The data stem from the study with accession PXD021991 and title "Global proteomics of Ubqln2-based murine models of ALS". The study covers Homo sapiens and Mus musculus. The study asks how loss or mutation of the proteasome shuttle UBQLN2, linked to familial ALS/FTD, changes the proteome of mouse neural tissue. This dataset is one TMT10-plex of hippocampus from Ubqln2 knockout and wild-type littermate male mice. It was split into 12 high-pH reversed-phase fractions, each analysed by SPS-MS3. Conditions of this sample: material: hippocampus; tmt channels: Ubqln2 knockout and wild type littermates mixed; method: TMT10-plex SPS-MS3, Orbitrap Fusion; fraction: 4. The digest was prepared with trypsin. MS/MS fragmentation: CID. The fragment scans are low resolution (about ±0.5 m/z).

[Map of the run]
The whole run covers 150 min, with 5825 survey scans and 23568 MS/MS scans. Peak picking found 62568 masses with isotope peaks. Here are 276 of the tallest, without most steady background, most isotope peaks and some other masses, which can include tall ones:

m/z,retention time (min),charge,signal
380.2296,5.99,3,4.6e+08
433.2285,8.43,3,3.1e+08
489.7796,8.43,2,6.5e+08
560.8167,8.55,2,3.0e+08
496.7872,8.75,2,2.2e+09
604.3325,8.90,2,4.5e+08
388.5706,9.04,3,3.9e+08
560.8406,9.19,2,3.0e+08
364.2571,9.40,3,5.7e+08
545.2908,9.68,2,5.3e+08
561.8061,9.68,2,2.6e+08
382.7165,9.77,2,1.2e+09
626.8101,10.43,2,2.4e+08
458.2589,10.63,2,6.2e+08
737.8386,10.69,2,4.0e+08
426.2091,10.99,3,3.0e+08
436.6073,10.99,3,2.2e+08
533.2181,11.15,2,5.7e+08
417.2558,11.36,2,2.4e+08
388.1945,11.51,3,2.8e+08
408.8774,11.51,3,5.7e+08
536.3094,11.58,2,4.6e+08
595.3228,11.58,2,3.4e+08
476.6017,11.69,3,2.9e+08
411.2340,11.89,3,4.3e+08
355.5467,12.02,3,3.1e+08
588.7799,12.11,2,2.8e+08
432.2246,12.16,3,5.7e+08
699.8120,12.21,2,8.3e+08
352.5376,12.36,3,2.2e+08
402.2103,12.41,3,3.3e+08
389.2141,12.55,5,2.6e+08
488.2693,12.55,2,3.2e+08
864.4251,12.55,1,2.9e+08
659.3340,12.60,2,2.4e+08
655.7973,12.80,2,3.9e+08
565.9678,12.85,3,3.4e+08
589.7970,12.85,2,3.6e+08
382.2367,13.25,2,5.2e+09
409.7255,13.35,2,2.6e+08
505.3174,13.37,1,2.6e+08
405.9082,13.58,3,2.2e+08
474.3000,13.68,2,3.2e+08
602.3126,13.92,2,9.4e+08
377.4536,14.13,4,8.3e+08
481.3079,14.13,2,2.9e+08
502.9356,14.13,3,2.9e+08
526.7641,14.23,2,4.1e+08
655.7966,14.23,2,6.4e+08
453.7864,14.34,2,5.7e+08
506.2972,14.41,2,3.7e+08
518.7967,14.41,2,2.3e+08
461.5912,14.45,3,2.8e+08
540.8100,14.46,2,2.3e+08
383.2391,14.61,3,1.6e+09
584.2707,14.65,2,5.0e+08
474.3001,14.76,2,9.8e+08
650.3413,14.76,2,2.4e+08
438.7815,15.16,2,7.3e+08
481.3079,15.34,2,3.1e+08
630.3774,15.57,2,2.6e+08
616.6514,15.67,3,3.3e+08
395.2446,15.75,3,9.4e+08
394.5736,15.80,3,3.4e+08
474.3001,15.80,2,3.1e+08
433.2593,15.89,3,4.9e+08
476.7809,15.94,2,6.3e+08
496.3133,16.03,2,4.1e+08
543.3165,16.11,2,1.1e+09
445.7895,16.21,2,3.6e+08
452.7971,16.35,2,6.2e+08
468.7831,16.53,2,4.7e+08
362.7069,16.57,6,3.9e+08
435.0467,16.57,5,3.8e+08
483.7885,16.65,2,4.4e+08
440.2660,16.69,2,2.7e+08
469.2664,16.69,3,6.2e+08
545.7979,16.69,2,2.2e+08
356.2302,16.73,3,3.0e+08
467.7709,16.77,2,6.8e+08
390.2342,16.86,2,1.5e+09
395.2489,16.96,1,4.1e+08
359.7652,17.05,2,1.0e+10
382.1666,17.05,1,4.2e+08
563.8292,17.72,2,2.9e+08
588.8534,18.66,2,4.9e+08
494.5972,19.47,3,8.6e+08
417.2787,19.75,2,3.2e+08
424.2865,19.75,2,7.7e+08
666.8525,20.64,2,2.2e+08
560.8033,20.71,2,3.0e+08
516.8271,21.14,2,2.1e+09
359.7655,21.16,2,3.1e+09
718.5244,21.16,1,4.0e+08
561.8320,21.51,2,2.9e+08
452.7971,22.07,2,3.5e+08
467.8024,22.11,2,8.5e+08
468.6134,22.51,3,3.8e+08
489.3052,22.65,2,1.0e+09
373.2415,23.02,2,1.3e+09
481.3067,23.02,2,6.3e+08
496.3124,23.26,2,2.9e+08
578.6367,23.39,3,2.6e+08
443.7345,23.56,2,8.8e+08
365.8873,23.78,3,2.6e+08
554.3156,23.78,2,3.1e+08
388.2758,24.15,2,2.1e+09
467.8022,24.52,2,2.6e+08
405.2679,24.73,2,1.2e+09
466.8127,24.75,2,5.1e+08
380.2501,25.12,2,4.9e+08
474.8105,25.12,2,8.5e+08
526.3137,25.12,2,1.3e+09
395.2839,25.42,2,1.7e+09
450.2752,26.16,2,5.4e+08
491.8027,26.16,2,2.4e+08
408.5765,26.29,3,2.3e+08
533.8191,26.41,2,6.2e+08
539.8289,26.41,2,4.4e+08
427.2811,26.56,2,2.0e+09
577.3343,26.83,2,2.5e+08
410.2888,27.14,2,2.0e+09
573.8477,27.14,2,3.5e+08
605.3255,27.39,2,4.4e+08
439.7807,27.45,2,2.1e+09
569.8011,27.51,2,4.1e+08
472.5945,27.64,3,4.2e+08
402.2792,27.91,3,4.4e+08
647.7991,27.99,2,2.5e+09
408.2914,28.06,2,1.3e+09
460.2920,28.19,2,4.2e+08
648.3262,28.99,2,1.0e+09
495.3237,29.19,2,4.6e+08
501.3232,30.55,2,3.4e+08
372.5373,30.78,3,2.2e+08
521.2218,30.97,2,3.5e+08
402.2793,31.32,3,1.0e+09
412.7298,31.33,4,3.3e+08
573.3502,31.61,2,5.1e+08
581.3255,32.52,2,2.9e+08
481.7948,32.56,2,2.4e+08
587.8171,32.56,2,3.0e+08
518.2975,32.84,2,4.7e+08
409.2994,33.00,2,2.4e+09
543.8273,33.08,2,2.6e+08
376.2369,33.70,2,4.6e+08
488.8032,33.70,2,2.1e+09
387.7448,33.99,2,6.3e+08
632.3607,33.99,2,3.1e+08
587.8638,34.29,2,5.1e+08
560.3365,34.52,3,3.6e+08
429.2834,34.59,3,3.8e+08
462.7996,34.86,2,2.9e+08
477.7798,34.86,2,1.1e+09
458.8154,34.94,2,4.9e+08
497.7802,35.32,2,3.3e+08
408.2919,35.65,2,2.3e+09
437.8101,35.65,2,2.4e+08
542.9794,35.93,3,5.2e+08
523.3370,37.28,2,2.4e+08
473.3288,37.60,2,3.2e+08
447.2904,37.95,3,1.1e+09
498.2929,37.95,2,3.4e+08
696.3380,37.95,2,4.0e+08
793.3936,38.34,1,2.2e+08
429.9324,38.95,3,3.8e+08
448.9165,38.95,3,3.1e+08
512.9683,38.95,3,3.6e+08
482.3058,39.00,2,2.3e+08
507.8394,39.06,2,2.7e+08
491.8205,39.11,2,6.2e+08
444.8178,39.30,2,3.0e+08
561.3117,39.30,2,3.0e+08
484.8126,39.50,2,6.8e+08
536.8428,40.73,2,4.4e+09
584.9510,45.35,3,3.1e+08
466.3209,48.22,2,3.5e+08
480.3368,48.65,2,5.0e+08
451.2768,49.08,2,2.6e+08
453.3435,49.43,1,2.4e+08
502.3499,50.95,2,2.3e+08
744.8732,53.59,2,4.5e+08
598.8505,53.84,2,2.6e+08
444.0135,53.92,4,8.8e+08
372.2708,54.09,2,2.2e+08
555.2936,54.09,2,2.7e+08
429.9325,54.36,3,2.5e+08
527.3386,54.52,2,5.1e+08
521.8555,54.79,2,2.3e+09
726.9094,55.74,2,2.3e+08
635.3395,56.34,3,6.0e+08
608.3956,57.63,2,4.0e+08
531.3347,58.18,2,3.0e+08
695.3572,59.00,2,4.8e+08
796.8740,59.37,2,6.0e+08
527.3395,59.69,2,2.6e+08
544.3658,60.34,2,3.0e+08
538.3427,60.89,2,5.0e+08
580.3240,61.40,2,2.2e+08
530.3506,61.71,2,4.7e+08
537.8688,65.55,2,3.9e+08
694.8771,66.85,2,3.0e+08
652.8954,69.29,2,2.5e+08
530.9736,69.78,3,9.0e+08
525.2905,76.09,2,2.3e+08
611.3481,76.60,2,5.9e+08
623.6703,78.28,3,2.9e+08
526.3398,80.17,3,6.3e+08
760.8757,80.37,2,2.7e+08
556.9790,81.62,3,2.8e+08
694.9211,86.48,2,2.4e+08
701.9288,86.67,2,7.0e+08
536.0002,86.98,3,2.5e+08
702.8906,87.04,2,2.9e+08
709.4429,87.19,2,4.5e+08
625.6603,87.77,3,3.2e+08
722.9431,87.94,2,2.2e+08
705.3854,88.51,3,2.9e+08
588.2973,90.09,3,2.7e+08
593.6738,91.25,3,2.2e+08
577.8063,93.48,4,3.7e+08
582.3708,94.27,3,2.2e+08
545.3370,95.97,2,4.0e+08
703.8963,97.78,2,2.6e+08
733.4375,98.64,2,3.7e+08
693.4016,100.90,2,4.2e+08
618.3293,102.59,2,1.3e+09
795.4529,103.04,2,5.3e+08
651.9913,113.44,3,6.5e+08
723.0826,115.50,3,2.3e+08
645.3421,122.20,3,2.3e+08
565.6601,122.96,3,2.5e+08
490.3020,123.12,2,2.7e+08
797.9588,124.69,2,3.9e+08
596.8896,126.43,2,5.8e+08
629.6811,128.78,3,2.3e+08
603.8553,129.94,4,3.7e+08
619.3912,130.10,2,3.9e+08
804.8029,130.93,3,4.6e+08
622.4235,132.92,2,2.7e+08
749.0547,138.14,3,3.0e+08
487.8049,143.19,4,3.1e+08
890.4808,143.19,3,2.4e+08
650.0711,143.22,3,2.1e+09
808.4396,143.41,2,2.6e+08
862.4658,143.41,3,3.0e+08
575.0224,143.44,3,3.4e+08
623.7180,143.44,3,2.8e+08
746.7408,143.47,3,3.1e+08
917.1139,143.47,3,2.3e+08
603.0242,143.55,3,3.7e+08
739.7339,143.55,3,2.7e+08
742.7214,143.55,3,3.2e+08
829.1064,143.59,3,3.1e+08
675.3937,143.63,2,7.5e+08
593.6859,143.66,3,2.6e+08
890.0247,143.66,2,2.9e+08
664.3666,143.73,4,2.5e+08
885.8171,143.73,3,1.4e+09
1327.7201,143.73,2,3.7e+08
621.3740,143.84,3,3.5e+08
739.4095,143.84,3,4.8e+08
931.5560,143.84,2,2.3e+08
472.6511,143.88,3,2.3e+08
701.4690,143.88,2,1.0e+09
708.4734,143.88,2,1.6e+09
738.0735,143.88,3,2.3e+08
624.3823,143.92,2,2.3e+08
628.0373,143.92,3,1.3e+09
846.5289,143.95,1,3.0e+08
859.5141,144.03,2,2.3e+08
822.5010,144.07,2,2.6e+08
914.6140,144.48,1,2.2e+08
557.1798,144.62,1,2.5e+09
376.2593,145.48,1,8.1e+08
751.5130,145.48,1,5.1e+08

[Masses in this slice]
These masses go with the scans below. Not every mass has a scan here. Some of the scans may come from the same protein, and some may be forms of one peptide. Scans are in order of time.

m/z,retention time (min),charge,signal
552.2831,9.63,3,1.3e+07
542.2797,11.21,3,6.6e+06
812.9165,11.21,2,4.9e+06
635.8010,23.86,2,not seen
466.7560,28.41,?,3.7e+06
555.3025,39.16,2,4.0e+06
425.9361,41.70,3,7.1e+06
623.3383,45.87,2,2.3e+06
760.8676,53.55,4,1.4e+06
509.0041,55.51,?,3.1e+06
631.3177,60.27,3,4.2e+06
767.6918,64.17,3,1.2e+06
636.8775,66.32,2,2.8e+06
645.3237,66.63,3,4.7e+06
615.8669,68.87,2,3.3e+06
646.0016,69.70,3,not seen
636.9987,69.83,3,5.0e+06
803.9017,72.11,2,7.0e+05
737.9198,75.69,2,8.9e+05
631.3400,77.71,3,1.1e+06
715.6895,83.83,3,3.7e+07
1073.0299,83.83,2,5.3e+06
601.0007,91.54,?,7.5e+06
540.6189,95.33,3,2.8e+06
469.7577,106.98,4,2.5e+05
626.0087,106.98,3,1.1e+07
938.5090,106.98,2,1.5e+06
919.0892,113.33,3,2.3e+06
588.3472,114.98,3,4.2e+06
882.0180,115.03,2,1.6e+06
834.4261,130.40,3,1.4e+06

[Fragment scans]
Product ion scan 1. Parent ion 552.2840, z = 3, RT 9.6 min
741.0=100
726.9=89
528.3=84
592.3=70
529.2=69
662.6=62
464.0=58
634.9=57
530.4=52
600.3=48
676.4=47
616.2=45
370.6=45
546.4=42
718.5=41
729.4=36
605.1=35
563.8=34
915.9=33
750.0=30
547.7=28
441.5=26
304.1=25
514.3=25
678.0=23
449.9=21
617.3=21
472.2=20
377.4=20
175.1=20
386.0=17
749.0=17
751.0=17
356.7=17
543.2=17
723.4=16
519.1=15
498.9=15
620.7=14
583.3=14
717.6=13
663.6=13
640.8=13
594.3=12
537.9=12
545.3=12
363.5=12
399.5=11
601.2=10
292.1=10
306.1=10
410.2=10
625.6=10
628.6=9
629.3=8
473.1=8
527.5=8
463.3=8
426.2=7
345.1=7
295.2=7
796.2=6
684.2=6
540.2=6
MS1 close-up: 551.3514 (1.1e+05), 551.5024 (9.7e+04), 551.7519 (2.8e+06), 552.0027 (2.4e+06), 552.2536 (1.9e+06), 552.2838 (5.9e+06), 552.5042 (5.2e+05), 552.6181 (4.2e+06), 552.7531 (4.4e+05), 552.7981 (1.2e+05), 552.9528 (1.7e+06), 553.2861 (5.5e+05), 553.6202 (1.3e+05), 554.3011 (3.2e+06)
Peak annotations:
y1 +R: 175.1
y2 +E: 304.1
y4 +PA: 472.2
y6 +AG: 600.3
y7 +E: 729.4
b3 +(tmt)-RGP: 540.2
b4++ +A: 306.1
b5++ +E: 370.6
b6++ +G: 399.5
b7++ +E: 464.0
b8++ +E: 528.3
b9++ +A: 563.8
b10++ +G: 592.3
b11++ +P: 640.8
b12++ +A: 676.4
b13++ +E: 741.0
b2-NH3: 426.2
b4-NH3: 594.3
b5-NH3: 723.4
precursor-H2O+++: 546.4
y4 13C: 473.1
y6 13C: 601.2
Rank 1: (tmt)-RGPAEGEEAGPAER - confident
Protein: Protein phosphatase 1 regulatory subunit 12C (Ppp1r12c, Q3UMT1)

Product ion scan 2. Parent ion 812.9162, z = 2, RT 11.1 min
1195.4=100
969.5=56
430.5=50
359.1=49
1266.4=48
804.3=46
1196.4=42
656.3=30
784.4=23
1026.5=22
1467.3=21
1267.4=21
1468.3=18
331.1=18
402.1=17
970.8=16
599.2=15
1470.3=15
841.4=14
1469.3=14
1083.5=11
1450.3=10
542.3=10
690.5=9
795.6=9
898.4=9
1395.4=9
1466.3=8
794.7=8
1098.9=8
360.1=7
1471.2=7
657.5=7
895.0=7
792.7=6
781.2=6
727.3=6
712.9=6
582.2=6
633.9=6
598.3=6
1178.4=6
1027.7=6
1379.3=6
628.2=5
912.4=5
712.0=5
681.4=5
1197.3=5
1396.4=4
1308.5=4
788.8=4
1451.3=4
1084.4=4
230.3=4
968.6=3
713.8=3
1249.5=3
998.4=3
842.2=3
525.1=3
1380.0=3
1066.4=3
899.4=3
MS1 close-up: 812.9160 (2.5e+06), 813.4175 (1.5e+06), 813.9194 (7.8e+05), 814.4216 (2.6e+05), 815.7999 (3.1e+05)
Peak annotations:
y5: 542.3
y6 +G: 599.2
y7 +Q: 727.3
y8 +G: 784.4
y9 +Q: 912.4
y10 +G: 969.5
y12 +PE: 1195.4
y12++: 598.3
y13 +A: 1266.4
y13++: 633.9
b1 +(tmt)-E: 359.1
b2 +A: 430.5
b4 +PE: 656.3
b6 +GQ: 841.4
b7 +G: 898.4
b8 +Q: 1026.5
b9 +G: 1083.5
b11 +PQ: 1308.5
y5-NH3: 525.1
y6-NH3: 582.2
y12-NH3: 1178.4
y13-NH3: 1249.5
b9-NH3: 1066.4
a1: 331.1
a2: 402.1
a4: 628.2
a8: 998.4
precursor-H2O++: 804.3
b1 13C: 360.1
b4 13C: 657.5
b6 13C: 842.2
b7 13C: 899.4
b9 13C: 1084.4
y12 13C: 1196.4
y13 13C: 1267.4
Rank 1: (tmt)-EAPEGQGQGPQAAR - confident
Protein: Protein phosphatase 1 regulatory subunit 12C (Ppp1r12c, Q3UMT1)

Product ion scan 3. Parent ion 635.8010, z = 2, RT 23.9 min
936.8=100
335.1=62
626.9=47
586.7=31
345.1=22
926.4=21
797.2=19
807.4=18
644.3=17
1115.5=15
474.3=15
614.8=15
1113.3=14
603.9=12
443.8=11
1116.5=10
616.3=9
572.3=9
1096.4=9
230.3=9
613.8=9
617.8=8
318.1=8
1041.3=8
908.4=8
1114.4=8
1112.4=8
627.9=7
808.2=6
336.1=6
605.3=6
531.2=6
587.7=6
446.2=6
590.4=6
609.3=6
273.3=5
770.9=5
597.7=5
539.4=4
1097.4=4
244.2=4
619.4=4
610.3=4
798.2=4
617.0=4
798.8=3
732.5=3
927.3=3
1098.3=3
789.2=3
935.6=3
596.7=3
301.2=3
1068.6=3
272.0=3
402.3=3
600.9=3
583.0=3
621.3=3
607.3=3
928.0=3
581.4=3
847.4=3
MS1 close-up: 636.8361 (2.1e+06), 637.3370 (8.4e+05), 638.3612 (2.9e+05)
Peak annotations:
y2 +C(cam)R: 335.1
y6: 797.2
y7 +E: 926.4
b1 +(tmt)-D: 345.1
b2 +E: 474.3
b3 +G: 531.2
b4 +L: 644.3
b5 +Y: 807.4
b7 +EC(cam): 1096.4
y2-NH3: 318.1
a4: 616.3
precursor-H2O++: 626.9
y6 13C: 798.2
y7 13C: 927.3
b7 13C: 1097.4
Rank 1: (tmt)-DEGLYEC(cam)R - confident
Protein: V-set and transmembrane domain-containing protein 2A (Vstm2a, A0A140LHB6)

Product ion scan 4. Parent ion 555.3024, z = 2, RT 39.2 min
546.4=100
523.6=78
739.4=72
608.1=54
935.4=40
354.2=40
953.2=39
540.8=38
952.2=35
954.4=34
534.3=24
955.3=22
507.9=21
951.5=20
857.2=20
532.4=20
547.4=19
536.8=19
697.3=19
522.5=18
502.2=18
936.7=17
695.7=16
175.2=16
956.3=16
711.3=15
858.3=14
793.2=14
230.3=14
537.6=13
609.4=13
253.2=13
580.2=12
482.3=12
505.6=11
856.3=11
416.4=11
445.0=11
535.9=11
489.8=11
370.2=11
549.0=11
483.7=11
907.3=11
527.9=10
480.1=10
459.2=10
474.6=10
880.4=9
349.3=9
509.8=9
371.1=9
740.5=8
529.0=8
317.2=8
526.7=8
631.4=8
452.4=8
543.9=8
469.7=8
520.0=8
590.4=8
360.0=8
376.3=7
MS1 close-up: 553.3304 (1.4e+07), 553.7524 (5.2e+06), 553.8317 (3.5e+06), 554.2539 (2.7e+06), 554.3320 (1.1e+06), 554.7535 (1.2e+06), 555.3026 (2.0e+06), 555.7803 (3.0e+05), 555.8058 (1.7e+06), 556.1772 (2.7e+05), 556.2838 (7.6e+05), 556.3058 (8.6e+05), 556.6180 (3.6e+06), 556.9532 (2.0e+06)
Peak annotations:
y1 +R: 175.2
y4 +MPV: 502.2
y6 +YQ: 793.2
b1 +(tmt)-S: 317.2
b2 +Y: 480.1
b3 +Q: 608.1
b4 +M: 739.4
b6 +PV: 935.4
y3-NH3: 354.2
b3-H2O: 590.4
a2: 452.4
a3: 580.2
precursor-H2O++: 546.4
b4 13C: 740.5
Rank 1: (tmt)-SYQMPVR - probable
Protein: Protein phosphatase 1 regulatory subunit 12C (Ppp1r12c, Q3UMT1)

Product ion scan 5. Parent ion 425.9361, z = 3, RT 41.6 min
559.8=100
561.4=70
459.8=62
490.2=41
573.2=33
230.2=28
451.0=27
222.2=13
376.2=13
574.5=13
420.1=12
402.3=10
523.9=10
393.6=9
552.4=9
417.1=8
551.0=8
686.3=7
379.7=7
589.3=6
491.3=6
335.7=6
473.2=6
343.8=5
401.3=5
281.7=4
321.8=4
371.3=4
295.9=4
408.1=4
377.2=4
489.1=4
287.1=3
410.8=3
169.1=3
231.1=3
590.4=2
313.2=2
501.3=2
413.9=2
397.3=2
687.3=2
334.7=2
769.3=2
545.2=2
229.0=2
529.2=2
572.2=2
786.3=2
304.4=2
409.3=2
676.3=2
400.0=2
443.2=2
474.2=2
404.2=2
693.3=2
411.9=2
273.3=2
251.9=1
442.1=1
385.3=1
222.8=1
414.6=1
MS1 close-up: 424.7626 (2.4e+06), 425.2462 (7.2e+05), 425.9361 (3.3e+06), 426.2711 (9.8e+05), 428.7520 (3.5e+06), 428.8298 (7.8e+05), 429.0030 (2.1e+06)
Peak annotations:
y1 +K(tmt): 376.2
y2 +N: 490.2
y3 +V: 589.3
y4 +P: 686.3
y4++: 343.8
y5++ +F: 417.1
b1 +(tmt)-G: 287.1
b2++ +R: 222.2
b5++ +FPV: 393.6
b6++ +N: 451.0
y2-NH3: 473.2
b3-NH3: 573.2
precursor-H2O+++: 420.1
y1 13C: 377.2
y2-NH3 13C: 474.2
y2 13C: 491.3
Rank 1: (tmt)-GRFPVNK(tmt) - confident
Protein: Receptor-type tyrosine-protein phosphatase zeta (Ptprz1, B9EKR1)

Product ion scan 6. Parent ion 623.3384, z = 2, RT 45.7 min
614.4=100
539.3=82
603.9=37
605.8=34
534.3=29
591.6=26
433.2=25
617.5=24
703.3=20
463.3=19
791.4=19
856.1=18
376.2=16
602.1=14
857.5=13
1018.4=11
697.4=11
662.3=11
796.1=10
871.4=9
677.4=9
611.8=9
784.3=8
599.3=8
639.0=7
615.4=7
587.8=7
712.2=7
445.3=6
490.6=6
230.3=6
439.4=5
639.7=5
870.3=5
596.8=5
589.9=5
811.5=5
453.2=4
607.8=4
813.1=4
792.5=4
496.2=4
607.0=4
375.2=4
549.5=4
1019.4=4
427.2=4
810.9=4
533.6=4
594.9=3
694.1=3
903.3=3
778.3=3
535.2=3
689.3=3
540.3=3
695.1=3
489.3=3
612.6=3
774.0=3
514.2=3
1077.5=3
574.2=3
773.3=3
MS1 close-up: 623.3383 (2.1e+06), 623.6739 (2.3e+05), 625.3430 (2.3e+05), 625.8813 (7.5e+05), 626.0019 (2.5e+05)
Peak annotations:
y1 +K(tmt): 376.2
y2 +G: 433.2
y3 +T: 534.3
y4 +Y: 697.4
y5 +S: 784.3
y6 +S: 871.4
y7 +F: 1018.4
b3 +QVF: 375.2
b6 +SSY: 712.2
b8 +TG: 870.3
precursor-H2O++: 614.4
y3 13C: 535.2
y7 13C: 1019.4
Rank 1: QVFSSYTGK(tmt) - confident
Protein: Receptor-type tyrosine-protein phosphatase zeta (Ptprz1, B9EKR1)

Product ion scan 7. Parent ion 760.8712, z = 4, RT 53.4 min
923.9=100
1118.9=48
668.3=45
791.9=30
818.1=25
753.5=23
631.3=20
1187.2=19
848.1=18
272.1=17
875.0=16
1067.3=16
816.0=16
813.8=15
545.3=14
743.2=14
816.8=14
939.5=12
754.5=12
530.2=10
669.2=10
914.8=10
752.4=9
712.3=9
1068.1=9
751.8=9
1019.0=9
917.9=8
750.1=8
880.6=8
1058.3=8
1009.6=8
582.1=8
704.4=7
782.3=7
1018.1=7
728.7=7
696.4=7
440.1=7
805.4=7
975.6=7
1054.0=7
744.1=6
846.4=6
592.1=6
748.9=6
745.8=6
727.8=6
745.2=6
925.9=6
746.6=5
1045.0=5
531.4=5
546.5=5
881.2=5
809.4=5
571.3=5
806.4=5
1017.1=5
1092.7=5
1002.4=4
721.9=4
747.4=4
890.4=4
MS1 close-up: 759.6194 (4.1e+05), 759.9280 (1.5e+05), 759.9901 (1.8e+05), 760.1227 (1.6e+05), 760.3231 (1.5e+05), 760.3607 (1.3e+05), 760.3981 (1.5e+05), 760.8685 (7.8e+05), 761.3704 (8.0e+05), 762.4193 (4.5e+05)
Peak annotations:
y2 +PR: 272.1
y5 +AVE: 571.3
y7 +HP: 805.4
y17++: 890.4
b7: 782.3
b10++ +PPI: 545.3
b12++ +GD: 631.3
b14++ +ED: 753.5
b15++ +E: 818.1
b16++ +G: 846.4
b17++ +G: 875.0
b21++: 1054.0
b22++ +E: 1118.9
b27+++: 923.9
y6 or b5: 668.3
y24+++ or b23+++: 791.9
y24++ or b23++: 1187.2
Rank 1: (tmt)-RPGGAGGPPIGDEDEGGEASAEHPAVEPR - confident
Protein: Protein phosphatase 1 regulatory subunit 12C (Ppp1r12c, Q3UMT1)

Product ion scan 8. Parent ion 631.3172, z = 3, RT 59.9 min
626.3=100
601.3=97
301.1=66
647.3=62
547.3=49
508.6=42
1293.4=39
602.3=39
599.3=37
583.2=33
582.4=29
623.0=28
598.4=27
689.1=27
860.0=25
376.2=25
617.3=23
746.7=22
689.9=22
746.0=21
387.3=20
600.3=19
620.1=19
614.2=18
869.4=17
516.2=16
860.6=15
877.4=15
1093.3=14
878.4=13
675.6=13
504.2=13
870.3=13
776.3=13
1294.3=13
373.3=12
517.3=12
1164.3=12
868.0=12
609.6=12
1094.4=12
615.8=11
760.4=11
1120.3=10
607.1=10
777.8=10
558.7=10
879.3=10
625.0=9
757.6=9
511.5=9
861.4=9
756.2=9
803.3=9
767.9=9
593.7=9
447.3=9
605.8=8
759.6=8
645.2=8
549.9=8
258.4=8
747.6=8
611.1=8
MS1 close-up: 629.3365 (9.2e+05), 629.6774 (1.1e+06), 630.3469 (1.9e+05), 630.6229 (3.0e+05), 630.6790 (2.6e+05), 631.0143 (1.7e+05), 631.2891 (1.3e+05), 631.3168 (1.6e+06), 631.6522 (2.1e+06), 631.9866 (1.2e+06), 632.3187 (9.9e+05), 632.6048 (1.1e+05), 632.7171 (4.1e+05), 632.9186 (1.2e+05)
Peak annotations:
y4: 516.2
y5 +E: 645.2
y6 +M: 776.3
y7 +T: 877.4
y8++ +E: 504.2
y10++ +EI: 625.0
b2++ +(tmt)-ER: 258.4
b4++ +EE: 387.3
b6++ +IE: 508.6
b7++ +T: 558.7
b9++ +ME: 689.1
b10++ +N: 746.0
b3-H2O: 626.3
b5-NH3: 869.4
b7-H2O++: 549.9
Rank 1: (tmt)-EREEIETMENLNR - confident
Protein: Adenylate cyclase type 2 (Adcy2, Q80TL1)

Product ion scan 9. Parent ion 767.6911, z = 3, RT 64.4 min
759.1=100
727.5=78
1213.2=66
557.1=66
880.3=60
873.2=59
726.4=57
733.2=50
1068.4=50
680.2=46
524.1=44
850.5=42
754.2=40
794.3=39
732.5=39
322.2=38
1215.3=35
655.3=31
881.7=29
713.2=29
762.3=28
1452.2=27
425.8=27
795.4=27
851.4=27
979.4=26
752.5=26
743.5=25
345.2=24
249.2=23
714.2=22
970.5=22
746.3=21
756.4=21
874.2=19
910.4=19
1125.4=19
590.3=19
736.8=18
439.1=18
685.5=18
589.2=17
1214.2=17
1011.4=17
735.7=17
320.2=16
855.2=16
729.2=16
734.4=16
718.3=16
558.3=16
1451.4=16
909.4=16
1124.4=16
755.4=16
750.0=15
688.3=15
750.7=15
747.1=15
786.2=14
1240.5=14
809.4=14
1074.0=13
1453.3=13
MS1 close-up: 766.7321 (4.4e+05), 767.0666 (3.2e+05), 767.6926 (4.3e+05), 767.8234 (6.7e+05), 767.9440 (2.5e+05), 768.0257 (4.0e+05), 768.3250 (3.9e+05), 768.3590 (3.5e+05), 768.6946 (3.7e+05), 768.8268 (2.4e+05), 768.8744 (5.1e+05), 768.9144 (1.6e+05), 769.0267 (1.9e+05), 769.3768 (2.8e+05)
Peak annotations:
y7: 794.3
y8 +D: 909.4
y10 +QS: 1124.4
y13 +PDD: 1451.4
y13++: 726.4
y16++ +GVH: 873.2
b1 +(tmt)-D: 345.2
b3 +PN(deam): 557.1
b5 +GV: 713.2
b6 +H: 850.5
b6++: 425.8
b9++ +PDD: 589.2
b12++ +QSD: 754.2
b14++ +SN: 855.2
b6 13C: 851.4
Rank 1: (tmt)-DPN(deam)GVHPDDQSDSNASFLR - likely
Protein: Isoform 6 of Ankyrin-2 (Ank2, Q8C8R3-6), if the peptide is right

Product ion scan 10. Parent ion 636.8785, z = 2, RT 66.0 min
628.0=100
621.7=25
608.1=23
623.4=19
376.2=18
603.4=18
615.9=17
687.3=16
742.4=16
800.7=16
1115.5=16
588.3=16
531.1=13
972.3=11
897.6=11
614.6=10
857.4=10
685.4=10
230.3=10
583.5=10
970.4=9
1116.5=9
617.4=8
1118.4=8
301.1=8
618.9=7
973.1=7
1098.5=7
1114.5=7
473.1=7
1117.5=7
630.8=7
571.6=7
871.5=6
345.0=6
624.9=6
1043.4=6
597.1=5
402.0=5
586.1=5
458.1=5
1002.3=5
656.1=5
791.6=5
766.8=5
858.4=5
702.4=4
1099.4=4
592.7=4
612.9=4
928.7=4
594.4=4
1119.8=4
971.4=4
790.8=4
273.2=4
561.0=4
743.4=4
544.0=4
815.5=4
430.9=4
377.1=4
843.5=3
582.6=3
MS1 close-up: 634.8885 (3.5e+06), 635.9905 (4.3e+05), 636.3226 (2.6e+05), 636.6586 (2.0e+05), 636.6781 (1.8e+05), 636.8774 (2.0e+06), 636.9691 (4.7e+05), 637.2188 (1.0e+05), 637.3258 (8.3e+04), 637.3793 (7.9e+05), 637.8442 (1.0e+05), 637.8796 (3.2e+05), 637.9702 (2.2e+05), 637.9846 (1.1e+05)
Peak annotations:
y4: 473.1
y5 +L: 586.1
y6 +V: 685.4
y7 +G: 742.4
y8 +E: 871.5
y9 +T: 972.3
b1 +(tmt)-A: 301.1
b3 +TE: 531.1
b4 +G: 588.3
b5 +V: 687.3
b7 +LG: 857.4
b8 +L: 970.4
b9 +Q: 1098.5
a1: 273.2
precursor-H2O++: 628.0
y7 13C: 743.4
b7 13C: 858.4
b8 13C: 971.4
b9 13C: 1099.4
Rank 1: (tmt)-ATEGVLGLQR - confident
Protein: Protein phosphatase 1 regulatory subunit 12C (Ppp1r12c, Q3UMT1)

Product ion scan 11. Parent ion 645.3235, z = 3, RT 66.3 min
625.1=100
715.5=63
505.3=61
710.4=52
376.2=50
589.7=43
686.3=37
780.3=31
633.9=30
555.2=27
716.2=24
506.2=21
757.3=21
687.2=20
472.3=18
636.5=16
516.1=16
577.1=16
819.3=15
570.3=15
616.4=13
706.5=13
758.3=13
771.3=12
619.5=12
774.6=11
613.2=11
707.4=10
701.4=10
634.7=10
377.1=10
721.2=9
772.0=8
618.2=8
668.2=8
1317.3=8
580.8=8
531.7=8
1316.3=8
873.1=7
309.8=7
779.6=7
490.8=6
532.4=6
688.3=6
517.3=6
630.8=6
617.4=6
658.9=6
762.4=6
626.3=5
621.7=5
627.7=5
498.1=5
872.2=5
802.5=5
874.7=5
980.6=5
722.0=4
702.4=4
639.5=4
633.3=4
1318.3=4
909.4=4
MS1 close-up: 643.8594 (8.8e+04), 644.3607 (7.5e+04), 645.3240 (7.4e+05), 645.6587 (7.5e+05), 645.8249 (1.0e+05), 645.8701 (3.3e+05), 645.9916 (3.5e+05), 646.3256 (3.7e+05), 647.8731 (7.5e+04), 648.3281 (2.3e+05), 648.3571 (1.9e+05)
Peak annotations:
y1 +K(tmt): 376.2
y2 +E: 505.3
y3 +L: 618.2
y3++: 309.8
y7++: 531.7
y8++ +D: 589.7
y9++ +A: 625.1
y12++ +EGL: 774.6
b5: 516.1
b7 +GL: 686.3
b8 +A: 757.3
b9 +D: 872.2
b13++: 658.9
b14++ +L: 715.5
b6-H2O: 555.2
b7-H2O: 668.2
b14-H2O++: 706.5
y1 13C: 377.1
y2 13C: 506.2
b7 13C: 687.2
b8 13C: 758.3
Rank 1: TSPTEGLADNTNDLEK(tmt) - confident
Protein: Calcium-transporting ATPase (Atp2b3, A2ALL9)

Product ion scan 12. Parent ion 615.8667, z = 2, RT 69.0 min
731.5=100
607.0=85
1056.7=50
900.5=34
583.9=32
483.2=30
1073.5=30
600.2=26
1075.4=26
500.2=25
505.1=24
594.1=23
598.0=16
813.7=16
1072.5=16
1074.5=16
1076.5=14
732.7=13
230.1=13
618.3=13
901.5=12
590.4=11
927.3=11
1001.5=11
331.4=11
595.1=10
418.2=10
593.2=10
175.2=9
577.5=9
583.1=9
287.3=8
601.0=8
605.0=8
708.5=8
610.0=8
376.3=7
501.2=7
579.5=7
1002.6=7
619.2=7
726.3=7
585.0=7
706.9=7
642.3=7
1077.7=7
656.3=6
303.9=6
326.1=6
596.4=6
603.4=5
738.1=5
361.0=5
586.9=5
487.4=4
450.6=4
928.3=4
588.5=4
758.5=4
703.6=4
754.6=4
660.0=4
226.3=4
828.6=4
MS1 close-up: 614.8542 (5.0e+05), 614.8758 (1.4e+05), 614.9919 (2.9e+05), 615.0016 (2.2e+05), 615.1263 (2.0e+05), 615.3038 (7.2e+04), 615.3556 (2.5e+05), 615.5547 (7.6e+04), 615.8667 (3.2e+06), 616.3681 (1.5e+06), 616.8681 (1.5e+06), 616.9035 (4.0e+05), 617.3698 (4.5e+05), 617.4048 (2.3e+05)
Peak annotations:
y1 +R: 175.2
y4 +PVE: 500.2
y6 +II: 726.3
y8 +SS: 900.5
b1 +(tmt)-T: 331.4
b2 +S: 418.2
b3 +S: 505.1
b4 +I: 618.3
b5 +I: 731.5
b6 +P: 828.6
b7 +V: 927.3
b8 +E: 1056.7
y4-NH3: 483.2
y5-NH3: 596.4
b4-H2O: 600.2
precursor-H2O++: 607.0
y4 13C: 501.2
b5 13C: 732.7
y8 13C: 901.5
b7 13C: 928.3
Rank 1: (tmt)-TSSIIPVER - confident
Protein: Receptor-type tyrosine-protein phosphatase zeta (Ptprz1, B9EKR1)

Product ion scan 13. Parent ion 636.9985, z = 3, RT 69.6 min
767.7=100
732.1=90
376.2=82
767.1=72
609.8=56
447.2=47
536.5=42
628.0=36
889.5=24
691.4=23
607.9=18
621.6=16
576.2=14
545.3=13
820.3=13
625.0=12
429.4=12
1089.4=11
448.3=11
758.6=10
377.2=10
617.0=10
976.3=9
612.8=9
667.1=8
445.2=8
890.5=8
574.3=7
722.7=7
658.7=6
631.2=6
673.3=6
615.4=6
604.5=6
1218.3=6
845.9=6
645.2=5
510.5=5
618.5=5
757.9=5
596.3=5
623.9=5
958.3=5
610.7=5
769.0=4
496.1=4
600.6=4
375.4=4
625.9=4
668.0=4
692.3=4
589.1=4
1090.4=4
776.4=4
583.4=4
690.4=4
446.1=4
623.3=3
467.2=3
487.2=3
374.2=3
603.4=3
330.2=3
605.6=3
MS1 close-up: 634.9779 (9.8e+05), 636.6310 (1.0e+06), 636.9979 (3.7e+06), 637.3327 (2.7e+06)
Peak annotations:
y1 +K(tmt): 376.2
y2 +A: 447.2
y3 +E: 576.2
y4 +D: 691.4
y5 +E: 820.3
y6++ +L: 467.2
b2 +(tmt)-QE: 487.2
b6: 889.5
b6++: 445.2
b7 +S: 976.3
b8 +L: 1089.4
b8++: 545.3
b9++ +E: 609.8
b10++ +D: 667.1
b11++ +E: 732.1
b12++ +A: 767.7
y4-H2O: 673.3
b8-H2O++: 536.5
a1: 330.2
a3: 574.3
y1 13C: 377.2
y2 13C: 448.3
y4 13C: 692.3
b6 13C: 890.5
b8 13C: 1090.4
Rank 1: (tmt)-QEDSSLSLEDEAK(tmt) - confident
Protein: Upstream-binding protein 1 (Ubp1, Q811S7)

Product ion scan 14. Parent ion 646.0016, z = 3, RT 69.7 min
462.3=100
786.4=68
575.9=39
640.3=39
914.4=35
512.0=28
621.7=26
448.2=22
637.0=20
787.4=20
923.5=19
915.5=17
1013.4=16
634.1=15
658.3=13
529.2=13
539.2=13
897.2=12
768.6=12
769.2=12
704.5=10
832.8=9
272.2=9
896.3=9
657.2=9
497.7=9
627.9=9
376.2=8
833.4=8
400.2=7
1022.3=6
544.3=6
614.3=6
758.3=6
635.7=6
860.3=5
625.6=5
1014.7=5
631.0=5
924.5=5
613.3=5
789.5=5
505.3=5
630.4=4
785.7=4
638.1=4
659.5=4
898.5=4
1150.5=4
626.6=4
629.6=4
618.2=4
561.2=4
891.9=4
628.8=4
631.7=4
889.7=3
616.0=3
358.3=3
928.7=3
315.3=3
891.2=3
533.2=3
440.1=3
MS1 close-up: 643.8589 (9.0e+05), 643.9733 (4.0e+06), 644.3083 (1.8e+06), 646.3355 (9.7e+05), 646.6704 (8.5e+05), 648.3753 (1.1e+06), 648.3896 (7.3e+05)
Peak annotations:
y2 +PR: 272.2
y3 +Q: 400.2
y4 +E: 529.2
y5 +E: 658.3
y7 +QQ: 914.4
y8 +V: 1013.4
b1 +(tmt)-Q: 358.3
b2 +W: 544.3
b3 +L: 657.2
b5 +EH: 923.5
b5++: 462.3
b6++ +V: 512.0
b9++ +QQE: 704.5
b11++ +EQ: 832.8
y9++ or b7++: 575.9
y6 or b4: 786.4
y7 13C: 915.5
b5 13C: 924.5
Rank 1: (tmt)-QWLEHVQQEEQPR - confident
Protein: Intersectin-1 (Itsn1, Q9Z0R4)

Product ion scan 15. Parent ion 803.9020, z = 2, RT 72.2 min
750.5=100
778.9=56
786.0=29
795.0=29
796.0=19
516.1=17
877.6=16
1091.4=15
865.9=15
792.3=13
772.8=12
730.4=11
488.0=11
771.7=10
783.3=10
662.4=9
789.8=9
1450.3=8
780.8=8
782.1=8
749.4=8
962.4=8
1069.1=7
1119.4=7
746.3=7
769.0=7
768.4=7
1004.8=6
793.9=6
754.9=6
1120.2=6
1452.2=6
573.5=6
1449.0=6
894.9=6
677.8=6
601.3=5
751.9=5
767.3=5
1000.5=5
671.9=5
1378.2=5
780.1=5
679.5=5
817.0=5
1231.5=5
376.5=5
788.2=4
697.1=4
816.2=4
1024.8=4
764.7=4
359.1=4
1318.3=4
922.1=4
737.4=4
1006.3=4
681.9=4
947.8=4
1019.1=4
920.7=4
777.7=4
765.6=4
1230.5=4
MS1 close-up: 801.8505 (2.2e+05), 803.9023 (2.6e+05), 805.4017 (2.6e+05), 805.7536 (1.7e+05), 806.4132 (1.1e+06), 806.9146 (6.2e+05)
Peak annotations:
y4: 516.1
y7 +TME: 877.6
y8 +E: 1006.3
y9 +I: 1119.4
b1 +(tmt)-E: 359.1
b2 +E: 488.0
b3 +I: 601.3
b4 +E: 730.4
b6 +TM: 962.4
b7 +E: 1091.4
y10-H2O: 1230.5
y10-NH3: 1231.5
precursor-H2O++: 795.0
y9 13C: 1120.2
Rank 1: (tmt)-EEIETMENLNR - confident
Protein: Adenylate cyclase type 2 (Adcy2, Q80TL1)

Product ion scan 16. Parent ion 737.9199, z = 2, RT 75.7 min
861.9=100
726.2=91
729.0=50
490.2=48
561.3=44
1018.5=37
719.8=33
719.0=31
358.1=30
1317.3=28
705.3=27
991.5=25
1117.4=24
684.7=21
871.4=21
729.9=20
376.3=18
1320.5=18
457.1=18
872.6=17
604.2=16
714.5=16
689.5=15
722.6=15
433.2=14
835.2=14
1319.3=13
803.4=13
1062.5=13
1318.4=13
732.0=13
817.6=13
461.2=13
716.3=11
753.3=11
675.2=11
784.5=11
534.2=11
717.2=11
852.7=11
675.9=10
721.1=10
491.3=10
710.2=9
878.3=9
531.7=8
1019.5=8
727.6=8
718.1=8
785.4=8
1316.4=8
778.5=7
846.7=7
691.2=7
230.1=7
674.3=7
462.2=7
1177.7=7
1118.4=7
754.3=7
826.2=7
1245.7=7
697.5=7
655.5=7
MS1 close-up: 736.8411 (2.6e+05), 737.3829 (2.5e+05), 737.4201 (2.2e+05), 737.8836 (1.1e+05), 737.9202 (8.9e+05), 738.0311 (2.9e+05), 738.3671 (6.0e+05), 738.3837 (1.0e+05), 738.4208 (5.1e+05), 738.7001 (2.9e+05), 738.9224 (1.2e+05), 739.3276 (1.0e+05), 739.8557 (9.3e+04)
Compared with scan 6, the neutral mass is about 229.16 Da heavier. Shared peaks include that scan's y1, y2, y3, y4, y5, y6 and y7. Shifted by that mass: scan 6's b3 to 604.2.
Peak annotations:
y1 +K(tmt): 376.3
y2 +G: 433.2
y3 +T: 534.2
y4 +Y: 697.5
y5 +S: 784.5
y6 +S: 871.4
y7 +F: 1018.5
y8 +V: 1117.4
b1 +(tmt)-Q: 358.1
b2 +V: 457.1
b3 +F: 604.2
b4 +S: 691.2
b5 +S: 778.5
b4-NH3: 674.3
precursor-H2O++: 729.0
y7 13C: 1019.5
y8 13C: 1118.4
Rank 1: (tmt)-QVFSSYTGK(tmt) - confident
Protein: Receptor-type tyrosine-protein phosphatase zeta (Ptprz1, B9EKR1)

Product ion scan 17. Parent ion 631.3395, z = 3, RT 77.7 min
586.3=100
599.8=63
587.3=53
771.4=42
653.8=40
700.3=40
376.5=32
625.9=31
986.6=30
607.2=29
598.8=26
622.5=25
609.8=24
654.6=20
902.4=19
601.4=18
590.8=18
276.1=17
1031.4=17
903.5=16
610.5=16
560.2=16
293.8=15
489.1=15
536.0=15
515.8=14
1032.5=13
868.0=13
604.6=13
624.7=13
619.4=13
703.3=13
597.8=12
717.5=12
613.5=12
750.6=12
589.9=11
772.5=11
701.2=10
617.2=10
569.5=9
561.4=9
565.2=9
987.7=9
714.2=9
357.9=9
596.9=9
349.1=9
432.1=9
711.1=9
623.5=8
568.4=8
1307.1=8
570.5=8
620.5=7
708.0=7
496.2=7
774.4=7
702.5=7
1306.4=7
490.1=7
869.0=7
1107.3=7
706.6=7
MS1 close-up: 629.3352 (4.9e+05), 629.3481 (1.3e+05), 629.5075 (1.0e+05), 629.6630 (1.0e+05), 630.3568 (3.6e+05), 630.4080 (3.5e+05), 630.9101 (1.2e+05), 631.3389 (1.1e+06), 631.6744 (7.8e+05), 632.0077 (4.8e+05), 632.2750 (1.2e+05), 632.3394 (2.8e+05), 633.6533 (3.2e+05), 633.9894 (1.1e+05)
Peak annotations:
y1 +K(tmt): 376.5
y2 +L: 489.1
y3 +P: 586.3
y3++: 293.8
y4 +Q: 714.2
y4++: 357.9
y6++ +EM(ox): 496.2
y8++ +AM: 596.9
b4: 601.4
b5 +V: 700.3
b6 +A: 771.4
b7 +M: 902.4
b8 +E: 1031.4
b9++ +M(ox): 589.9
b10 +Q: 1306.4
b10++: 653.8
b11++ +P: 702.5
y3-H2O: 568.4
b5 13C: 701.2
b6 13C: 772.5
b8 13C: 1032.5
Rank 1: (tmt)-QDGAVAMEM(ox)QPLK(tmt) - confident
Protein: Calcium-transporting ATPase (Atp2b3, A2ALL9)

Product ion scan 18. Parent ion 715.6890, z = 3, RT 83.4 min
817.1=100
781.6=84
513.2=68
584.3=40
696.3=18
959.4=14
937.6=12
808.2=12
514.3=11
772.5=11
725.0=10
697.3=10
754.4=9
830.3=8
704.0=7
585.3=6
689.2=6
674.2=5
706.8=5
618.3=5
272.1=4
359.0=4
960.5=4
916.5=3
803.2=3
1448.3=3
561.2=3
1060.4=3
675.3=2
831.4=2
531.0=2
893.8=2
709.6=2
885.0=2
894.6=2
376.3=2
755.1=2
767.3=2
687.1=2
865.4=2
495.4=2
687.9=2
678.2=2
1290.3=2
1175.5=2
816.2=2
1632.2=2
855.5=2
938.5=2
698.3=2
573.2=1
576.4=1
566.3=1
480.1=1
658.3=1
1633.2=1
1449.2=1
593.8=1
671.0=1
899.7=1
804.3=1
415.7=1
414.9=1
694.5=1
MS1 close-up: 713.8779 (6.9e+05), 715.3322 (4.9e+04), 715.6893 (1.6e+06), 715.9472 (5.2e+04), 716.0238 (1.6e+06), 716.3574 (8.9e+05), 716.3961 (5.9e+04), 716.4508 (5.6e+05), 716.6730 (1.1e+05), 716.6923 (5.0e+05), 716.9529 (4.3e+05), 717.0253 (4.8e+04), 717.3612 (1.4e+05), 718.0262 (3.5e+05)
Peak annotations:
y2 +PR: 272.1
y5 +PGS: 513.2
y6 +A: 584.3
y7 +I: 697.3
y8 +G: 754.4
b3 +(tmt)-DTD: 561.2
b4 +G: 618.3
b6 +VL: 830.3
b7 +E: 959.4
b8 +T: 1060.4
b11++ +DDT: 696.3
b12++ +G: 725.0
b13++ +I: 781.6
b14++ +A: 817.1
b16++ +PG: 893.8
b17++ +S: 937.6
b13-H2O++: 772.5
b14-H2O++: 808.2
b16-H2O++: 885.0
precursor-H2O+++: 709.6
y5 13C: 514.3
y6 13C: 585.3
y7 13C: 698.3
b6 13C: 831.4
b7 13C: 960.5
Rank 1: (tmt)-DTDGVLETDDTGIAPGSPR - confident
Protein: Receptor-type tyrosine-protein phosphatase zeta (Ptprz1, B9EKR1)

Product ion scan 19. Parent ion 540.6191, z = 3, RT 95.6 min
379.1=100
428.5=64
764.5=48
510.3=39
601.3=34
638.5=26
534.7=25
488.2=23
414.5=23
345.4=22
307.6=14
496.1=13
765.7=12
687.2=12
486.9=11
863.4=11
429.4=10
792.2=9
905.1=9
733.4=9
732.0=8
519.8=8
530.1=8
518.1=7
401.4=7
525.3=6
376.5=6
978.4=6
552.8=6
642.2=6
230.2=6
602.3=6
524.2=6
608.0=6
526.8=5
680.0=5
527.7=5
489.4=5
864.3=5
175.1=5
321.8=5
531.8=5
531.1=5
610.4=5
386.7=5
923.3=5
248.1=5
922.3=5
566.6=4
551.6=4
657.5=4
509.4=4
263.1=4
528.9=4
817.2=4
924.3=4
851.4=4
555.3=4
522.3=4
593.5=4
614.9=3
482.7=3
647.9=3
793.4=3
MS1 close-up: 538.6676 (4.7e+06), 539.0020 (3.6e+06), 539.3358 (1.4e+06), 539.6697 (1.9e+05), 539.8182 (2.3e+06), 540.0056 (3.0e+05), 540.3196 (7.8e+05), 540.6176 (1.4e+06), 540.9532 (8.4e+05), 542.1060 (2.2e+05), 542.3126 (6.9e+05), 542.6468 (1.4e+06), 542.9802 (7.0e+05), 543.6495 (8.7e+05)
Peak annotations:
y1 +R: 175.1
y4 +SLI: 488.2
y5 +I: 601.3
y6 +Y: 764.5
y7 +V: 863.4
y8 +D: 978.4
y10++ +C(cam)H: 638.5
b1 +(tmt)-D: 345.4
b3 +C(cam)H: 642.2
b4++ +D: 379.1
b5++ +V: 428.5
b6++ +Y: 510.3
b8++ +IS: 610.4
precursor-H2O+++: 534.7
y5 13C: 602.3
y6 13C: 765.7
y7 13C: 864.3
Rank 1: (tmt)-DC(cam)HDVYISLIR - confident
Protein: Phosphatidylinositol-3-phosphate phosphatase MTMR7 (Mtmr7, Q9Z2C9)

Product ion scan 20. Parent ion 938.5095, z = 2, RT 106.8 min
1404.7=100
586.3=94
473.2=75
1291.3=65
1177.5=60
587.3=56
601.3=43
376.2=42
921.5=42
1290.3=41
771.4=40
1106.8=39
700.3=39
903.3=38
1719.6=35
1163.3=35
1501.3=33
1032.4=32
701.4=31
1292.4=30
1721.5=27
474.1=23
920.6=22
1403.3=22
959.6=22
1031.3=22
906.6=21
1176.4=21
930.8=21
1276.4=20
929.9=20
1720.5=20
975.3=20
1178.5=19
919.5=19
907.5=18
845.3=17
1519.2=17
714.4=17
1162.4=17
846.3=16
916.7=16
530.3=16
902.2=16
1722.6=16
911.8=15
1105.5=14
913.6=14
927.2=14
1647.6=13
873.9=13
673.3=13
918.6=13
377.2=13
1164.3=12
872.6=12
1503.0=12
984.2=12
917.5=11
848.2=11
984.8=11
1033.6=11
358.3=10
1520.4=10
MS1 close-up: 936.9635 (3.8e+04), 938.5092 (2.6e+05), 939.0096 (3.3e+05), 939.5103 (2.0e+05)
Against scan 17, this peptide measures about 15.99 Da lighter. Shared peaks include that scan's b4, b5, b6, b8, y1, y3 and y4.
Peak annotations:
y1 +K(tmt): 376.2
y3 +PL: 586.3
y4 +Q: 714.4
y7 +MEM: 1105.5
b1 +(tmt)-Q: 358.3
b2 +D: 473.2
b3 +G: 530.3
b4 +A: 601.3
b5 +V: 700.3
b6 +A: 771.4
b8 +ME: 1031.3
b9 +M: 1162.4
y1 13C: 377.2
b2 13C: 474.1
Rank 1: (tmt)-QDGAVAMEMQPLK(tmt) - confident
Protein: Calcium-transporting ATPase (Atp2b3, A2ALL9)

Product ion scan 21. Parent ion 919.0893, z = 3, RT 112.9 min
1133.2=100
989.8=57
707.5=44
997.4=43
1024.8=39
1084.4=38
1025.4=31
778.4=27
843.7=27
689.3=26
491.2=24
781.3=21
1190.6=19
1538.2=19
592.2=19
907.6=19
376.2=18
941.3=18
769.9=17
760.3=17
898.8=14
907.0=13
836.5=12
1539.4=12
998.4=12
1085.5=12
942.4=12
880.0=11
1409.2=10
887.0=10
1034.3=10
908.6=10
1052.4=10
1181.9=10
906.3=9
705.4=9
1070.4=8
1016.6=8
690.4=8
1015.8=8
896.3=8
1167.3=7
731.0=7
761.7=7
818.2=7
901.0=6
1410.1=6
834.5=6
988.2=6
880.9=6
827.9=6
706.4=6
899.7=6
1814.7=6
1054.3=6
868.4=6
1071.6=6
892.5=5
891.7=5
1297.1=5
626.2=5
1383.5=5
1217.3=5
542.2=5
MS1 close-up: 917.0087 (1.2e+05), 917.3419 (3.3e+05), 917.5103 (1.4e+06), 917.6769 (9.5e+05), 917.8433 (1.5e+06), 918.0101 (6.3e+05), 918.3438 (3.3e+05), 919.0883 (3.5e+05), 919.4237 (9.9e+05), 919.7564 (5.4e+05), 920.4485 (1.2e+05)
Peak annotations:
y1 +K(tmt): 376.2
y2 +D: 491.2
y3 +T: 592.2
y4 +D: 707.5
y5 +A: 778.4
y6 +Y: 941.3
y7 +E: 1070.4
y12++: 836.5
y13++ +S: 880.0
y15++ +SE: 988.2
b5: 781.3
b6 +S: 868.4
b7 +E: 997.4
b8 +S: 1084.4
b11++ +PDL: 705.4
b12++ +E: 769.9
b13++ +F: 843.7
b14 +E: 1814.7
b14++: 907.6
b15++ +Y: 989.8
b16++ +A: 1024.8
b18++ +DT: 1133.2
b19++ +D: 1190.6
y4-H2O: 689.3
y5-H2O: 760.3
y7-H2O: 1052.4
b13-H2O++: 834.5
b14-H2O++: 898.8
b16-H2O++: 1015.8
y4-H2O 13C: 690.4
y6 13C: 942.4
b7 13C: 998.4
b8 13C: 1085.5
Rank 1: (tmt)-DSEGYSESPDLEFEYADTDK(tmt) - confident
Protein: Striatin-interacting protein 1 (Strip1, Q8C079)

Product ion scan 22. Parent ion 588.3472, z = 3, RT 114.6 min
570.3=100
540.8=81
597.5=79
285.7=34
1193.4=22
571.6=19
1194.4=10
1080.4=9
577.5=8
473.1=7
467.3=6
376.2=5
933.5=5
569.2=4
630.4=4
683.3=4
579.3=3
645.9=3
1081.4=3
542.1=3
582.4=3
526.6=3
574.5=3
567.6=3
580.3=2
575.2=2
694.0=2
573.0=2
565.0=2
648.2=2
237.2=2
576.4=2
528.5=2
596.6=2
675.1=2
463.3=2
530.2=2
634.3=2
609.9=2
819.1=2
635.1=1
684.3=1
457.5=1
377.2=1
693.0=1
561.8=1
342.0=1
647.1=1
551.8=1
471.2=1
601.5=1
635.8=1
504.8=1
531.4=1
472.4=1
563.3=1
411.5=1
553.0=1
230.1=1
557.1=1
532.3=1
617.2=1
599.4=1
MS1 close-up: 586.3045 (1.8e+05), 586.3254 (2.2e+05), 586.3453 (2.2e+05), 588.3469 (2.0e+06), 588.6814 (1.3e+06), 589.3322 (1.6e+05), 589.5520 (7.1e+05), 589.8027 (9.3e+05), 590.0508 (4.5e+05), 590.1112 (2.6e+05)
Peak annotations:
y1 +K(tmt): 376.2
y2 +P: 473.1
y3 +P: 570.3
y3++: 285.7
y4 +I: 683.3
b6: 933.5
b6++: 467.3
b7 +F: 1080.4
b7++: 540.8
b8 +I: 1193.4
b8++: 597.5
b9++ +P: 645.9
precursor-H2O+++: 582.4
y1 13C: 377.2
y4 13C: 684.3
b7 13C: 1081.4
b8 13C: 1194.4
Rank 1: (tmt)-QIYGQNFIPPK(tmt) - confident
Protein: Calcium-transporting ATPase (Atp2b3, A2ALL9)

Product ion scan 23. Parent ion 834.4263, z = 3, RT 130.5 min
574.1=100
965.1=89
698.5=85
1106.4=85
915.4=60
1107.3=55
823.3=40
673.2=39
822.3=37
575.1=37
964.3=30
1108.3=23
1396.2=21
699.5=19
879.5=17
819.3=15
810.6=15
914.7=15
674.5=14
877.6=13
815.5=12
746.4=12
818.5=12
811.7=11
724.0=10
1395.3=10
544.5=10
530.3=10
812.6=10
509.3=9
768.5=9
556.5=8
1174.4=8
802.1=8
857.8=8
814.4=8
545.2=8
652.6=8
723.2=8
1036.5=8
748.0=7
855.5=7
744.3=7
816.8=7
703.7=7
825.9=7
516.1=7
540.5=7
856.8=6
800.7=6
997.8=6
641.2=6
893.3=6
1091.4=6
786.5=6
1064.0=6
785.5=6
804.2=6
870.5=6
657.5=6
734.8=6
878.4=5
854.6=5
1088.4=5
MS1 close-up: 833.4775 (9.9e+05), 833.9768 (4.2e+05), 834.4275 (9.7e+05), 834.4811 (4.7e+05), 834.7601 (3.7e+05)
Peak annotations:
y5: 574.1
y6 +V: 673.2
y7 +A: 744.3
y9++ +EW: 530.3
y13++: 698.5
b3 +(tmt)-AQS: 516.1
b6 +FDV: 877.6
b9 +ASA: 1106.4
b14++: 786.5
b15++ +W: 879.5
b16++ +A: 915.4
b17++ +V: 964.3
y15-H2O++: 768.5
b9-H2O: 1088.4
b15-H2O++: 870.5
y5 13C: 575.1
b6 13C: 878.4
b9 13C: 1107.3
Rank 1: (tmt)-AQSFDVASAPPAAEWAVPQSSR - probable
Protein: Intersectin-1 (Itsn1, Q9Z0R4)

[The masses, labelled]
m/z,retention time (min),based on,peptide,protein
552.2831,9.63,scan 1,(tmt)-RGPAEGEEAGPAER,Ppp1r12c
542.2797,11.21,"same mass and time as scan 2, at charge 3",(tmt)-EAPEGQGQGPQAAR,Ppp1r12c
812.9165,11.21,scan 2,(tmt)-EAPEGQGQGPQAAR,Ppp1r12c
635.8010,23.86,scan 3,(tmt)-DEGLYEC(cam)R,Vstm2a
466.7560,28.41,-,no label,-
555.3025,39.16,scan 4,(tmt)-SYQMPVR,Ppp1r12c
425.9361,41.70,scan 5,(tmt)-GRFPVNK(tmt),Ptprz1
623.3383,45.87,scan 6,QVFSSYTGK(tmt),Ptprz1
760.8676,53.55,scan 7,(tmt)-RPGGAGGPPIGDEDEGGEASAEHPAVEPR,Ppp1r12c
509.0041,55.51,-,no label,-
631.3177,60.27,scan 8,(tmt)-EREEIETMENLNR,Adcy2
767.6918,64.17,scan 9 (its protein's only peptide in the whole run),(tmt)-DPN(deam)GVHPDDQSDSNASFLR (uncertain),"Ank2, if the peptide is right (rests on one peptide)"
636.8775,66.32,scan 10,(tmt)-ATEGVLGLQR,Ppp1r12c
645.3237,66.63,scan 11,TSPTEGLADNTNDLEK(tmt),Atp2b3
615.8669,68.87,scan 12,(tmt)-TSSIIPVER,Ptprz1
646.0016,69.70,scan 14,(tmt)-QWLEHVQQEEQPR,Itsn1
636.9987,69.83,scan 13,(tmt)-QEDSSLSLEDEAK(tmt),Ubp1
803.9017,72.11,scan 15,(tmt)-EEIETMENLNR,Adcy2
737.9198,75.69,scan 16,(tmt)-QVFSSYTGK(tmt),Ptprz1
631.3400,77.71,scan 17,(tmt)-QDGAVAMEM(ox)QPLK(tmt),Atp2b3
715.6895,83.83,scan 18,(tmt)-DTDGVLETDDTGIAPGSPR,Ptprz1
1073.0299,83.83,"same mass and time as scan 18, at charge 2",(tmt)-DTDGVLETDDTGIAPGSPR,Ptprz1
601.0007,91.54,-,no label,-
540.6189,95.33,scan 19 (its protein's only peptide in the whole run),(tmt)-DC(cam)HDVYISLIR,Mtmr7 (rests on one peptide)
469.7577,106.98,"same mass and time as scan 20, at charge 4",(tmt)-QDGAVAMEMQPLK(tmt),Atp2b3
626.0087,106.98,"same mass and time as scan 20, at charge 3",(tmt)-QDGAVAMEMQPLK(tmt),Atp2b3
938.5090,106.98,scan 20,(tmt)-QDGAVAMEMQPLK(tmt),Atp2b3
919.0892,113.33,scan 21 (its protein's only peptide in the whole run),(tmt)-DSEGYSESPDLEFEYADTDK(tmt),Strip1 (rests on one peptide)
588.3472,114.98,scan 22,(tmt)-QIYGQNFIPPK(tmt),Atp2b3
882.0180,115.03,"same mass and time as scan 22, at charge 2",(tmt)-QIYGQNFIPPK(tmt),Atp2b3
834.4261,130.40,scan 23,(tmt)-AQSFDVASAPPAAEWAVPQSSR,Itsn1

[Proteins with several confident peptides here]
- Scans 1, 2, 4, 7 and 10: 5 peptides of Protein phosphatase 1 regulatory subunit 12C (Ppp1r12c, Q3UMT1). These scans cover residues 368-396, 442-451, 532-538, 610-623 and 633-646 of its 782 residues.
- Scans 5, 6, 12, 16 and 18: 4 peptides of Receptor-type tyrosine-protein phosphatase zeta (Ptprz1, B9EKR1). These scans cover residues 295-303, 1441-1447, 1574-1592 and 2051-2059 of its 2312 residues.
- Scans 8 and 15: 2 peptides of Adenylate cyclase type 2 (Adcy2, Q80TL1). These scans cover residues 840-852 of its 1090 residues.
- Scans 11, 17, 20 and 22: 3 peptides of Calcium-transporting ATPase (Atp2b3, A2ALL9). These scans cover residues 65-80, 83-93 and 323-335 of its 1173 residues.
- Scans 14 and 23: 2 peptides of Intersectin-1 (Itsn1, Q9Z0R4). These scans cover residues 201-222 and 658-670 of its 1714 residues.